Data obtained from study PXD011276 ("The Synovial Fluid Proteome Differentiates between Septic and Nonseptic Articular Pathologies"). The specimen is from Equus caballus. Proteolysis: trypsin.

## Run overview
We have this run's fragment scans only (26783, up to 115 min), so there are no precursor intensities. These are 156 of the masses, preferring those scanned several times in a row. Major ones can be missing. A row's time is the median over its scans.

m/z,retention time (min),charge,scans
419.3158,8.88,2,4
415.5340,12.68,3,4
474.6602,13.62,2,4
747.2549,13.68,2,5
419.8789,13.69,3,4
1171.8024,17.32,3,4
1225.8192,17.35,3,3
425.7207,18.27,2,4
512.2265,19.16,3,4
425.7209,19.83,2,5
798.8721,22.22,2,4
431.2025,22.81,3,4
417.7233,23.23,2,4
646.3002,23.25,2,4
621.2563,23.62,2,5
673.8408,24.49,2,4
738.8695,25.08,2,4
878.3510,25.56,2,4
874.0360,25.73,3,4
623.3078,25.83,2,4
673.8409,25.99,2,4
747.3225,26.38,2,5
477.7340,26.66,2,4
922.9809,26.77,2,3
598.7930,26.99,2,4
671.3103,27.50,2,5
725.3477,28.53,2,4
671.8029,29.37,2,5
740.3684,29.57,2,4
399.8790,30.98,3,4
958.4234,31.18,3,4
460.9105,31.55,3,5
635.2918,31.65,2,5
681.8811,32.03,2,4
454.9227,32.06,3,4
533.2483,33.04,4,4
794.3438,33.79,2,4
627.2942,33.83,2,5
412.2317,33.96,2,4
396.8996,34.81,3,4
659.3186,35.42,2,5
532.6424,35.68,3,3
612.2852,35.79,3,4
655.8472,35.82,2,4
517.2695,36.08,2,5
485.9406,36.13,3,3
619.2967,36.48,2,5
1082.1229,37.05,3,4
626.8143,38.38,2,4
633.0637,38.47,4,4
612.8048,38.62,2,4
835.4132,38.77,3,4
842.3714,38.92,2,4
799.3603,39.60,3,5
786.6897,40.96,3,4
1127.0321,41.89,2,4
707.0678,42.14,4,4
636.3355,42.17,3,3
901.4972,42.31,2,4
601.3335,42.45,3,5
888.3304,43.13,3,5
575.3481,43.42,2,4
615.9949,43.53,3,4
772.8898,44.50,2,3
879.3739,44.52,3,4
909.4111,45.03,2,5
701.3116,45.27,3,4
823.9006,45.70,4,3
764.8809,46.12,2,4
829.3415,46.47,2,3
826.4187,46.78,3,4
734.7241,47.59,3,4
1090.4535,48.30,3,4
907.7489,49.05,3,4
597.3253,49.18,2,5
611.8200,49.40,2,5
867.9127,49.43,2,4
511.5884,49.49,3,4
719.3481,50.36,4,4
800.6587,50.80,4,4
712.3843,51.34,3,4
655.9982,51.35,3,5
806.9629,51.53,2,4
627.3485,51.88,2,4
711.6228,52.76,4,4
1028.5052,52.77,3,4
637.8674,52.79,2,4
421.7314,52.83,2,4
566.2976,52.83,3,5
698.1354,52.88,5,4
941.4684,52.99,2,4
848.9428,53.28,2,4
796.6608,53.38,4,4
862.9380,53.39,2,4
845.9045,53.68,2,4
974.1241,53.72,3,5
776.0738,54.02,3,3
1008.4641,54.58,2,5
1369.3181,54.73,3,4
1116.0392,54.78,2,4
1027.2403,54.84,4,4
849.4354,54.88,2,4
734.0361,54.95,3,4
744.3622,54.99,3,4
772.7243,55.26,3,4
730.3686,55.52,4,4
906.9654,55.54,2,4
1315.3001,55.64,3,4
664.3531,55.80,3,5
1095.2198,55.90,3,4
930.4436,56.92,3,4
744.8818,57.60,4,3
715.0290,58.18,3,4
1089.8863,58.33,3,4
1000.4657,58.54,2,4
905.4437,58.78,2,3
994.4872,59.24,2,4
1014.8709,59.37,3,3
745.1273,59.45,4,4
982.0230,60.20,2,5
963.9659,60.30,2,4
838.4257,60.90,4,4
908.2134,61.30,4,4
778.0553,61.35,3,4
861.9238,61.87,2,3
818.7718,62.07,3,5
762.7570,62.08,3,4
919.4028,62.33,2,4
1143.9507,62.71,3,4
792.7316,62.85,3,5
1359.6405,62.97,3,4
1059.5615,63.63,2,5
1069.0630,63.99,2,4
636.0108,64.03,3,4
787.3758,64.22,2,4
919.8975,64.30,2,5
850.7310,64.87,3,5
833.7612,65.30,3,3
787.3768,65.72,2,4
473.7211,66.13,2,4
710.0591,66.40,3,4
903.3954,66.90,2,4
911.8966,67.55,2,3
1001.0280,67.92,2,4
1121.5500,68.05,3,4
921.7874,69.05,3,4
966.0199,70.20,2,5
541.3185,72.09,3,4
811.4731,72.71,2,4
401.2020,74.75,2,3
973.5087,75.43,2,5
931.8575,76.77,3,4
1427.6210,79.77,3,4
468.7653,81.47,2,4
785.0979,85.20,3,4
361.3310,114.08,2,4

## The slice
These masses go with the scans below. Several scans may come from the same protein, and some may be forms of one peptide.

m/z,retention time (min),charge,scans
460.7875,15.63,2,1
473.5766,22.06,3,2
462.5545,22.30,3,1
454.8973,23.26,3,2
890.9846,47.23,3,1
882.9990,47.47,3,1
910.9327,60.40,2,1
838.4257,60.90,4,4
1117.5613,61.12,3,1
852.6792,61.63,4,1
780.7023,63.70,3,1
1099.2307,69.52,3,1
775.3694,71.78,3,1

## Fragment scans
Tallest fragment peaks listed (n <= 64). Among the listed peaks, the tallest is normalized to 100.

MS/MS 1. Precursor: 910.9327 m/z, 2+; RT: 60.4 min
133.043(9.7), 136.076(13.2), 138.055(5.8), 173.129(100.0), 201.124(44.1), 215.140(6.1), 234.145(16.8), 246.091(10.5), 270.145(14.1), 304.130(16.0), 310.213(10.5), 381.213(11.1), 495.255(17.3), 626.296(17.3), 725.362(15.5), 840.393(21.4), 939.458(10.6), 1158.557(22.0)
Interpretation: SISSFC(+57.02)TVVDVMNFSK
Estimated confidence: 99%
Protein: Fibromodulin (FMOD, A2Q126)
Ion assignments: 133.043 = imm(C(cam)), 173.129 = a2, 201.124 = b2, 234.145 = y2, 246.091 = int. MN, 270.145 = b3-H2O, 381.213 = y3, 495.255 = y4, 626.296 = y5, 725.362 = y6, 840.393 = y7, 939.458 = y8

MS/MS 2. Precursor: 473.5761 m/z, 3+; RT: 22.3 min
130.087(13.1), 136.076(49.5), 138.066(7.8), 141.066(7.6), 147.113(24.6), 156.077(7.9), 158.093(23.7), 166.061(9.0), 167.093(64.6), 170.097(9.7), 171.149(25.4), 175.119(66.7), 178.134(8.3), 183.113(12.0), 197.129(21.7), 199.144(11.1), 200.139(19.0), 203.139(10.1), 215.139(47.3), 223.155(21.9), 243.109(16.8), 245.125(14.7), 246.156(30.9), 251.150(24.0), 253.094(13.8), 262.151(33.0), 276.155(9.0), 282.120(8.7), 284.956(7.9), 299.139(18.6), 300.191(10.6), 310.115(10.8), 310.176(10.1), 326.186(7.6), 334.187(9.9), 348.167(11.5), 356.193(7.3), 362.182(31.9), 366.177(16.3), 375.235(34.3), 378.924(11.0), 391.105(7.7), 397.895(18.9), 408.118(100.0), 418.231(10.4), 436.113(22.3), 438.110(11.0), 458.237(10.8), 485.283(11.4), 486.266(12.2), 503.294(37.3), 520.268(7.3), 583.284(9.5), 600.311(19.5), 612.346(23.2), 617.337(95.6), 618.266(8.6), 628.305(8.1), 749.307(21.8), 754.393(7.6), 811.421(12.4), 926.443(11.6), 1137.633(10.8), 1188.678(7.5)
Interpretation: ELHLDH(+57.02)NQISR
Estimated confidence: 70%
Other contenders: ELHLD(+57.02)HNQISR 5%; something else 25%
The fragments leave the site open.
Protein: Fibromodulin (FMOD, A2Q126), if the peptide is right
Ion assignments (top candidate): 158.093 = y1-NH3, 175.119 = y1, 215.139 = a2, 245.125 = y2-NH3, 262.151 = y2, 356.193 = int. NQI, 362.182 = b3-H2O, 366.177 = int. HLD, 375.235 = y3, 485.283 = y4-H2O, 486.266 = y4-NH3, 503.294 = y4, 520.268 = y8^2, 600.311 = y5-NH3, 617.337 = y5, 811.421 = y6, 926.443 = y7

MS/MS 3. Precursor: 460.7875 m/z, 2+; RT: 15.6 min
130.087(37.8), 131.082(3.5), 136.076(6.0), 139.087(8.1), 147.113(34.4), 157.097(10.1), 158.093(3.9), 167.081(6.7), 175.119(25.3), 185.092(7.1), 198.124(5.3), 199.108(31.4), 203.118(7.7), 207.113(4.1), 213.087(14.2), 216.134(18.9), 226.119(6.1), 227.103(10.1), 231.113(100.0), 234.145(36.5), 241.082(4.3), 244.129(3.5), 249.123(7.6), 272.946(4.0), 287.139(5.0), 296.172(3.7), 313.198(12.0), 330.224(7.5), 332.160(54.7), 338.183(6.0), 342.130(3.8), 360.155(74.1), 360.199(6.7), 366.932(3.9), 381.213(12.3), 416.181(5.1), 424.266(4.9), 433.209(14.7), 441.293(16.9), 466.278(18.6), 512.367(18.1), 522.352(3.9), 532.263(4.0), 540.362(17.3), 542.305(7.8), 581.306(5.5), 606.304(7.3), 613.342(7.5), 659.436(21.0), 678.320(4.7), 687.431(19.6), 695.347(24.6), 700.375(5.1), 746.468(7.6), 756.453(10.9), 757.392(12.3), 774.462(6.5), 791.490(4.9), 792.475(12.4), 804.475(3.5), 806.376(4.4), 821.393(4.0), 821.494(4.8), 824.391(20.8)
Interpretation: VGRKVFSK
Estimated confidence: 99%
Protein: Fibromodulin (FMOD, A2Q126)
Ion assignments: 130.087 = y1-NH3, 139.087 = b2-H2O, 147.113 = y1, 157.097 = b2, 216.134 = y2-H2O, 234.145 = y2, 296.172 = b3-NH3, 313.198 = b3, 381.213 = y3, 424.266 = b4-NH3, 441.293 = b4, 512.367 = a5, 522.352 = b5-H2O, 540.362 = b5, 659.436 = a6, 687.431 = b6, 746.468 = y6-H2O, 756.453 = b7-H2O, 774.462 = b7, 804.475 = y7-NH3, 821.494 = y7

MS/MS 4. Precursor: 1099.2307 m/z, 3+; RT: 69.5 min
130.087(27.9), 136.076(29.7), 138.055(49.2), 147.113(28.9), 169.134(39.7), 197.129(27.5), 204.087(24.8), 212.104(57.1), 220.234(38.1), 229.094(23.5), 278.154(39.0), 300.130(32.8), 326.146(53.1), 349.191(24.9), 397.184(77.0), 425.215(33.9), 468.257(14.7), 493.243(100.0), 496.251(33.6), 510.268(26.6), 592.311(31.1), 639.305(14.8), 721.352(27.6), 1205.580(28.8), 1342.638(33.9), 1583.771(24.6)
Interpretation: VPNNALEGLENLTALYLQHNEIQEVGSAMK
Estimated confidence: 90%
Protein: Fibromodulin (FMOD, A2Q126)
Ion assignments: 130.087 = y1-NH3, 136.076 = imm(Y), 147.113 = y1, 169.134 = a2, 197.129 = b2, 212.104 = int. PN, 229.094 = int. NN, 278.154 = y2, 300.130 = int. NNA, 326.146 = int. PNN, 349.191 = y3, 397.184 = int. PNNA, 425.215 = b4, 468.257 = a5, 493.243 = y5, 496.251 = b5, 510.268 = int. PNNAL, 592.311 = y6, 639.305 = int. PNNALE, 721.352 = y7, 1205.580 = y11, 1342.638 = y12, 1583.771 = y14

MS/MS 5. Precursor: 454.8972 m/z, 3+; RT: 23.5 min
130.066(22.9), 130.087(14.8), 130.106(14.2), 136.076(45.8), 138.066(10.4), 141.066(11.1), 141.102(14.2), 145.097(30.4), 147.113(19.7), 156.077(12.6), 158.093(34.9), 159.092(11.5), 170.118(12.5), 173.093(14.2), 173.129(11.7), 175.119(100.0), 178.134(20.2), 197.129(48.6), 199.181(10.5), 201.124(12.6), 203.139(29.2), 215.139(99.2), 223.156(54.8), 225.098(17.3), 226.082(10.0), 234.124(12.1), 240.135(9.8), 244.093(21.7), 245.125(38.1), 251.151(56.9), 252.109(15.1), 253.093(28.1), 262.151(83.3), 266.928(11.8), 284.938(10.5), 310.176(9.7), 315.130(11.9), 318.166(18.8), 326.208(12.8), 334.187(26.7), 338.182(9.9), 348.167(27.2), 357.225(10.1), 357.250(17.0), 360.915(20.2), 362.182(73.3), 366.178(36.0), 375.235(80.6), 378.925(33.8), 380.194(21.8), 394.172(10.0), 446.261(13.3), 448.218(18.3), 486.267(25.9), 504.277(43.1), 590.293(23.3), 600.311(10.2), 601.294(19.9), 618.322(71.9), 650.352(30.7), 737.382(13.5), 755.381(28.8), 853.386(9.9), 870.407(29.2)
Interpretation: ELHLDHNQ(+0.98)ISR
Estimated confidence: 95%
Protein: Fibromodulin (FMOD, A2Q126)
Ion assignments: 158.093 = y1-NH3, 173.129 = int. IS-CO, 175.119 = y1, 201.124 = int. IS, 215.139 = a2, 223.156 = int. LH-CO, 225.098 = int. DH-CO, 244.093 = int. NQ(+0.98), 245.125 = y2-NH3, 251.151 = int. LH, 252.109 = int. HN, 253.093 = int. DH, 262.151 = y2, 357.225 = y3-H2O, 362.182 = b3-H2O, 366.178 = int. HLD, 375.235 = y3, 380.194 = b3, 486.267 = y4-H2O, 504.277 = y4, 590.293 = b5-H2O, 600.311 = y5-H2O, 601.294 = y5-NH3, 618.322 = y5, 755.381 = y6, 853.386 = y7-NH3, 870.407 = y7

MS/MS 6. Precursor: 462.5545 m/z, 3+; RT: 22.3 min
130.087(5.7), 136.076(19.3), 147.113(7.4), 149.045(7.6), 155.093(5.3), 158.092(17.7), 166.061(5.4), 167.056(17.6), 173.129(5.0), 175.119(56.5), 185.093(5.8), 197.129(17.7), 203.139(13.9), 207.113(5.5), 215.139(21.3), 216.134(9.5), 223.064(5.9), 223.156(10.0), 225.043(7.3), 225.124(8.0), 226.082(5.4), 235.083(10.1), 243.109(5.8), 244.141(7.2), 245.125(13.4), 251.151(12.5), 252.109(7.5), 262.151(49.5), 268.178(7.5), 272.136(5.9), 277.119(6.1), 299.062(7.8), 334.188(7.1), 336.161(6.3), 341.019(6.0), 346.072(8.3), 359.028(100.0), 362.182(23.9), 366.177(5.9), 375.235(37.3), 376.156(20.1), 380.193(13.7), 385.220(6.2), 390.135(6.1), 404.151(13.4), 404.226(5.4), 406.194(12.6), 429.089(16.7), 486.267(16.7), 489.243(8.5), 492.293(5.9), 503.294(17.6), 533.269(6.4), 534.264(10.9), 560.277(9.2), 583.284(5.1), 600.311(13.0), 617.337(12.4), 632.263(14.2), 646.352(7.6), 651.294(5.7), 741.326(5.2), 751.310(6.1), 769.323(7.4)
Compared with scan 5, this peptide measures about 22.97 Da heavier. The peaks in common include scan 5's y1, y2 and y3.
Interpretation: ELHLDHNQISR + an aluminium ion in place of three protons (+23.958 Da) (site open)
Estimated confidence: 90%
Protein: Fibromodulin (FMOD, A2Q126)
Ion assignments: 158.092 = y1-NH3, 175.119 = y1, 244.141 = y2-H2O, 245.125 = y2-NH3, 262.151 = y2, 366.177 = int. HLD, 375.235 = y3, 376.156 = a3, 404.151 = b3, 486.267 = y4-NH3, 503.294 = y4, 600.311 = y5-NH3, 617.337 = y5, 632.263 = b5, 741.326 = a6, 751.310 = b6-H2O, 769.323 = b6

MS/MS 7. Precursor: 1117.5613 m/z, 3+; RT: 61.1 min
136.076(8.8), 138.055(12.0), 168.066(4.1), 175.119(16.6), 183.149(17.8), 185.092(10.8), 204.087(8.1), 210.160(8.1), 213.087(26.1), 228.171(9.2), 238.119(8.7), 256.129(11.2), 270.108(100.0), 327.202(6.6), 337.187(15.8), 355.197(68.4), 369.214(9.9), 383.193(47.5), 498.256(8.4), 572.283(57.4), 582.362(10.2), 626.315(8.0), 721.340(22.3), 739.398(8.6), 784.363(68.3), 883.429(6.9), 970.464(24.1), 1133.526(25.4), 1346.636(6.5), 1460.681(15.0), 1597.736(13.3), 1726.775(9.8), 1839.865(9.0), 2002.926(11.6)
Interpretation: KVPDGLPSALEQLYLEHNNVYSVPDSYFR
Estimated confidence: 90%
Protein: Fibromodulin (FMOD, A2Q126)
Ion assignments: 136.076 = imm(Y), 175.119 = y1, 185.092 = int. PS, 210.160 = b2-H2O, 213.087 = int. PD, 228.171 = b2, 238.119 = int. PSA-H2O, 256.129 = int. PSA, 270.108 = int. PDG, 355.197 = int. GLPS, 369.214 = int. LPSA, 383.193 = int. PDGL, 498.256 = int. PSALE, 572.283 = y4, 626.315 = int. PSALEQ, 784.363 = y6, 883.429 = y7, 970.464 = y8, 1133.526 = y9, 1346.636 = y11, 1460.681 = y12, 1597.736 = y13, 1726.775 = y14, 1839.865 = y15, 2002.926 = y16

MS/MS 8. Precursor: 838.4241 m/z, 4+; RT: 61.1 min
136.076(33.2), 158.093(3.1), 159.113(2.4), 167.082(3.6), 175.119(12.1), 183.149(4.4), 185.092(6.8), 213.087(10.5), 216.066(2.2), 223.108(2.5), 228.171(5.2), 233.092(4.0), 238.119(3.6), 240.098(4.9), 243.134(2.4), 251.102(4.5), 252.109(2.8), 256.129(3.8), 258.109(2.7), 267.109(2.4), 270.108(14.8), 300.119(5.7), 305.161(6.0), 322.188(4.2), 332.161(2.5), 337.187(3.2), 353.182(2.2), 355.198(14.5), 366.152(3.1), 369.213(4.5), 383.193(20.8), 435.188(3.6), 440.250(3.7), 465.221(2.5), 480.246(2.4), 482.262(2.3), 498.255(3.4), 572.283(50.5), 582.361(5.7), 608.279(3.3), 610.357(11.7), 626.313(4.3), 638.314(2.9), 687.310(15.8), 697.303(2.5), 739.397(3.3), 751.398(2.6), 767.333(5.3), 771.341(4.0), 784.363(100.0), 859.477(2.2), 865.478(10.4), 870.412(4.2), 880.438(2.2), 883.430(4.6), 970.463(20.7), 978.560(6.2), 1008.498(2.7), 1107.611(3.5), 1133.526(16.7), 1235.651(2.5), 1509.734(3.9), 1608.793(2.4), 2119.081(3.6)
The same neutral mass as scan 7, at another charge and at about the same time. Shared peaks include that scan's b2, y1, y4, y6, y7, y8 and y9.
Interpretation: KVPDGLPSALEQLYLEHNNVYSVPDSYFR
Estimated confidence: 99%
Protein: Fibromodulin (FMOD, A2Q126)
Ion assignments: 136.076 = imm(Y), 158.093 = y1-NH3, 167.082 = int. PS-H2O, 175.119 = y1, 185.092 = int. PS, 213.087 = int. PD, 223.108 = int. YS-CO, 228.171 = b2, 233.092 = int. YS-H2O, 238.119 = int. PSA-H2O, 240.098 = int. EQ-H2O, 243.134 = int. LE, 251.102 = int. YS, 252.109 = int. HN, 256.129 = int. PSA, 258.109 = int. EQ, 267.109 = int. EH, 270.108 = int. PDG, 300.119 = int. PDS, 305.161 = y2-NH3, 322.188 = y2, 355.198 = int. GLPS, 366.152 = int. HNN, 369.213 = int. LPSA, 383.193 = int. PDGL, 440.250 = b4, 465.221 = int. HNNV, 480.246 = b5-NH3, 498.255 = int. PSALE, 572.283 = y4, 582.361 = a6, 610.357 = b6, 626.313 = int. PSALEQ, 687.310 = y5, 767.333 = y6-NH3, 784.363 = y6, 865.478 = b9, 883.430 = y7, 970.463 = y8, 978.560 = b10, 1107.611 = b11, 1133.526 = y9, 2119.081 = b19

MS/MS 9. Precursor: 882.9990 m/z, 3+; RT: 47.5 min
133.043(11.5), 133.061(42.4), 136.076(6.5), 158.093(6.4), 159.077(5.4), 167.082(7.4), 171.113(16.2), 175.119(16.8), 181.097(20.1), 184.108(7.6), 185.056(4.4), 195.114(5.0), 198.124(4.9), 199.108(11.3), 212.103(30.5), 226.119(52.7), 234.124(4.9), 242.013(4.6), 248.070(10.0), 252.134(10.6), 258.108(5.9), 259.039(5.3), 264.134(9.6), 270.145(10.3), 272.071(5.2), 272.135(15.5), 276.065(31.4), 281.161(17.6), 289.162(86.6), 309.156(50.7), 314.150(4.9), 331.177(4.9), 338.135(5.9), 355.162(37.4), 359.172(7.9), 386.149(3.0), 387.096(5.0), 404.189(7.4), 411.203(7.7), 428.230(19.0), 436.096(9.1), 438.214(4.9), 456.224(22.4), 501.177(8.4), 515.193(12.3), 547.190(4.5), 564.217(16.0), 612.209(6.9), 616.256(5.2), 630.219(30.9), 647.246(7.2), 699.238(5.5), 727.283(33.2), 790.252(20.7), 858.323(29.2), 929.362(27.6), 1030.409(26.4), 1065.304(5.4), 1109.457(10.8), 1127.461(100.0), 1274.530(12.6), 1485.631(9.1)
Interpretation: DC(+57.02)PQEC(+57.02)DC(+57.02)PPNFPTAMYC(+57.02)DNR
Estimated confidence: 99%
Protein: Fibromodulin (FMOD, A2Q126)
Ion assignments: 133.043 = imm(C(cam)), 136.076 = imm(Y), 158.093 = y1-NH3, 171.113 = int. PT-CO, 175.119 = y1, 181.097 = int. PT-H2O, 184.108 = int. PN-CO, 195.114 = int. PP, 198.124 = int. PQ-CO, 199.108 = int. PT, 212.103 = int. PN, 226.119 = int. PQ, 248.070 = a2, 252.134 = int. PTA-H2O, 258.108 = int. QE, 270.145 = int. PTA, 272.135 = y2-NH3, 276.065 = b2, 289.162 = y2, 309.156 = int. PPN, 355.162 = int. PQE, 359.172 = int. PNF, 386.149 = int. C(+57.02)PQ, 404.189 = y3, 436.096 = int. C(+57.02)DC(+57.02), 456.224 = int. PPNF, 501.177 = b4, 515.193 = int. C(+57.02)PQE, 547.190 = y4-NH3, 564.217 = y4, 612.209 = b5-H2O, 630.219 = b5, 727.283 = y5, 790.252 = b6, 858.323 = y6, 929.362 = y7, 1030.409 = y8, 1065.304 = b8, 1109.457 = y9-H2O, 1127.461 = y9, 1274.530 = y10, 1485.631 = y12

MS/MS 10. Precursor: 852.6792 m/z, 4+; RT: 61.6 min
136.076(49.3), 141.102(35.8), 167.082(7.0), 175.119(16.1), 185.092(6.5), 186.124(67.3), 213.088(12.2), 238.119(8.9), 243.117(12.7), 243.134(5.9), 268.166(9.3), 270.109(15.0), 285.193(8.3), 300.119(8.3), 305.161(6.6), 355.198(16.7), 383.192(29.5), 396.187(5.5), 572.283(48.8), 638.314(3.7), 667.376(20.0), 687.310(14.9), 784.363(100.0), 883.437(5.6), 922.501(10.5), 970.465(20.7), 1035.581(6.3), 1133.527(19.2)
Interpretation: (+57.02)-KVPDGLPSALEQLYLEHNNVYSVPDSYFR
Estimated confidence: 40%
Other contenders: something else 60%
Protein: Fibromodulin (FMOD, A2Q126), if the peptide is right
Ion assignments: 136.076 = imm(Y), 167.082 = int. PS-H2O, 175.119 = y1, 185.092 = int. PS, 186.124 = b1, 213.088 = int. PD, 243.134 = int. LE, 268.166 = b2-NH3, 270.109 = int. PDG, 285.193 = b2, 300.119 = int. PDS, 305.161 = y2-NH3, 355.198 = int. GLPS, 383.192 = int. PDGL, 572.283 = y4, 667.376 = b6, 687.310 = y5, 784.363 = y6, 883.437 = y7, 922.501 = b9, 970.465 = y8, 1035.581 = b10, 1133.527 = y9

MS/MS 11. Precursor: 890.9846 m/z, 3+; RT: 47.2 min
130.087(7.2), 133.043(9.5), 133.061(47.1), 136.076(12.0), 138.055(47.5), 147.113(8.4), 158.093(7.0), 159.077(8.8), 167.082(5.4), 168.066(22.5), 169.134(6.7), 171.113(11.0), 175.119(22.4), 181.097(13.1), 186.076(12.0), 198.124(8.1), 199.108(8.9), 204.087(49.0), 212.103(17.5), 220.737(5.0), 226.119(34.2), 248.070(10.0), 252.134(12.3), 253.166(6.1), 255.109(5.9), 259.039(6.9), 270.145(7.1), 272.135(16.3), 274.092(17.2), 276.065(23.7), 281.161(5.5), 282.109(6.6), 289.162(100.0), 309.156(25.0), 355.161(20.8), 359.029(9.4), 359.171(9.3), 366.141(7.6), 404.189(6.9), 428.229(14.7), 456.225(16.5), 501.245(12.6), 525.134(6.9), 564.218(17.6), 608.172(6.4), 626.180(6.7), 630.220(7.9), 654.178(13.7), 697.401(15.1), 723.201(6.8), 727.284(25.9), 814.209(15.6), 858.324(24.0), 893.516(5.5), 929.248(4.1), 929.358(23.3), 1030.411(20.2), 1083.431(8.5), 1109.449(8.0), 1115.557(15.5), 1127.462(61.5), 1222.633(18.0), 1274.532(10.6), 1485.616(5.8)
Relative to scan 9, the neutral mass is about 23.96 Da heavier. Shared peaks include that scan's y4, y5, y6, y7, y8, y9, y10 and y12. Shifted by that mass: that scan's b5 to 654.178, b6 to 814.209.
Interpretation: DC(+57.02)PQEC(+57.02)DC(+57.02)PPNFPTAMYC(+57.02)DNR + an aluminium ion in place of three protons (+23.958 Da) (site open)
Estimated confidence: 90%
Protein: Fibromodulin (FMOD, A2Q126)
Ion assignments: 133.043 = imm(C(cam)), 136.076 = imm(Y), 158.093 = y1-NH3, 171.113 = int. PT-CO, 175.119 = y1, 181.097 = int. PT-H2O, 198.124 = int. PQ-CO, 199.108 = int. PT, 212.103 = int. PN, 226.119 = int. PQ, 248.070 = a2, 252.134 = int. PTA-H2O, 270.145 = int. PTA, 272.135 = y2-NH3, 276.065 = b2, 289.162 = y2, 309.156 = int. PPN, 359.171 = int. PNF, 404.189 = y3, 456.225 = int. PPNF, 564.218 = y4, 626.180 = a5, 654.178 = b5, 727.284 = y5, 814.209 = b6, 858.324 = y6, 929.358 = y7, 1030.411 = y8, 1109.449 = y9-H2O, 1127.462 = y9, 1274.532 = y10, 1485.616 = y12

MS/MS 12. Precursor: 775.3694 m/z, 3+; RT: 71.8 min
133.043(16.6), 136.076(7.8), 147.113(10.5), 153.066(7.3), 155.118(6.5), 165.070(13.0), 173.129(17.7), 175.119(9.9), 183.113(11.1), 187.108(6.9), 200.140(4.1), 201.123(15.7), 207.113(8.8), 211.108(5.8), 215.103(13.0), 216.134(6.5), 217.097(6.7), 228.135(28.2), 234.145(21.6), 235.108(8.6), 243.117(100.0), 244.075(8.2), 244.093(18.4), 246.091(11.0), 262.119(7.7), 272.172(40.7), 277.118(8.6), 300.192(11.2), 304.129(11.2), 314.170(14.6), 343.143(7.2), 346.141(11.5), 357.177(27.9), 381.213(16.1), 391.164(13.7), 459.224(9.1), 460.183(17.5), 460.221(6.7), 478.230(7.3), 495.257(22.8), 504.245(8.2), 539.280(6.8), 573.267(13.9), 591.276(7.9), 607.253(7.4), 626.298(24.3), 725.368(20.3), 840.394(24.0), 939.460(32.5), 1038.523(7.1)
Relative to scan 1, the neutral mass is about 503.24 Da heavier. Shared peaks include scan 1's y2, y3, y4, y5, y6, y7 and y8.
Interpretation: INEFSISSFC(+57.02)TVVDVMNFSK
Estimated confidence: 99%
Protein: Fibromodulin (FMOD, A2Q126)
Ion assignments: 133.043 = imm(C(cam)), 147.113 = y1, 200.140 = a2, 211.108 = b2-NH3, 216.134 = y2-H2O, 228.135 = b2, 234.145 = y2, 300.192 = int. TVV, 314.170 = int. VVD, 346.141 = int. DVM, 357.177 = b3, 381.213 = y3, 391.164 = int. NEF, 460.183 = int. DVMN, 460.221 = int. C(+57.02)TVV, 478.230 = y4-NH3, 495.257 = y4, 504.245 = b4, 573.267 = b5-H2O, 591.276 = b5, 626.298 = y5, 725.368 = y6, 840.394 = y7, 939.460 = y8, 1038.523 = y9

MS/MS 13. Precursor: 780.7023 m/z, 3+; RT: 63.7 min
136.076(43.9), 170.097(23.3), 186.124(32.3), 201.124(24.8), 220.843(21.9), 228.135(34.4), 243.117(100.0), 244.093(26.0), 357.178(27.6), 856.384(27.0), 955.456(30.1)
Against scan 12, the neutral mass is about 16.00 Da heavier. The peaks in common include scan 12's b2 and b3. Moved by the same mass: that scan's y7 to 856.384, y8 to 955.456.
Interpretation: INEFSISSFC(+57.02)TVVDVM(+15.99)NFSK
Estimated confidence: 60%
Other contenders: something else 40%
Protein: Fibromodulin (FMOD, A2Q126), if the peptide is right
Ion assignments: 228.135 = b2, 357.178 = b3, 856.384 = y7, 955.456 = y8

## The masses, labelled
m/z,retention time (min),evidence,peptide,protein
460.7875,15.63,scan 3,VGRKVFSK,FMOD
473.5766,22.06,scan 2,ELHLDH(+57.02)NQISR (uncertain),"FMOD, if the peptide is right"
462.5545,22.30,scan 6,"ELHLDHNQISR, carrying an aluminium ion in place of three protons (+23.958 Da) at an undetermined site",FMOD
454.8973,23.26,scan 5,ELHLDHNQ(+0.98)ISR,FMOD
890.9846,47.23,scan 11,"DC(+57.02)PQEC(+57.02)DC(+57.02)PPNFPTAMYC(+57.02)DNR, carrying an aluminium ion in place of three protons (+23.958 Da) at an undetermined site",FMOD
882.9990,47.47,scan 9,DC(+57.02)PQEC(+57.02)DC(+57.02)PPNFPTAMYC(+57.02)DNR,FMOD
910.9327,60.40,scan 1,SISSFC(+57.02)TVVDVMNFSK,FMOD
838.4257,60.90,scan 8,KVPDGLPSALEQLYLEHNNVYSVPDSYFR,FMOD
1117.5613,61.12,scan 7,KVPDGLPSALEQLYLEHNNVYSVPDSYFR,FMOD
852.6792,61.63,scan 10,(+57.02)-KVPDGLPSALEQLYLEHNNVYSVPDSYFR (only a guess),"FMOD, if the peptide is right"
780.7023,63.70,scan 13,INEFSISSFC(+57.02)TVVDVM(+15.99)NFSK (uncertain),"FMOD, if the peptide is right"
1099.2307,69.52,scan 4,VPNNALEGLENLTALYLQHNEIQEVGSAMK,FMOD
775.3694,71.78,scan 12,INEFSISSFC(+57.02)TVVDVMNFSK,FMOD

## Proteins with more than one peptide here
- Scans 1, 3, 4, 5, 6, 7, 8, 9, 11 and 12: 7 peptides of Fibromodulin (FMOD, A2Q126). These scans cover residues 75-95, 146-153, 180-220, 237-265 and 325-344 of its 376 residues. Scans 2, 10 and 13 may belong here too.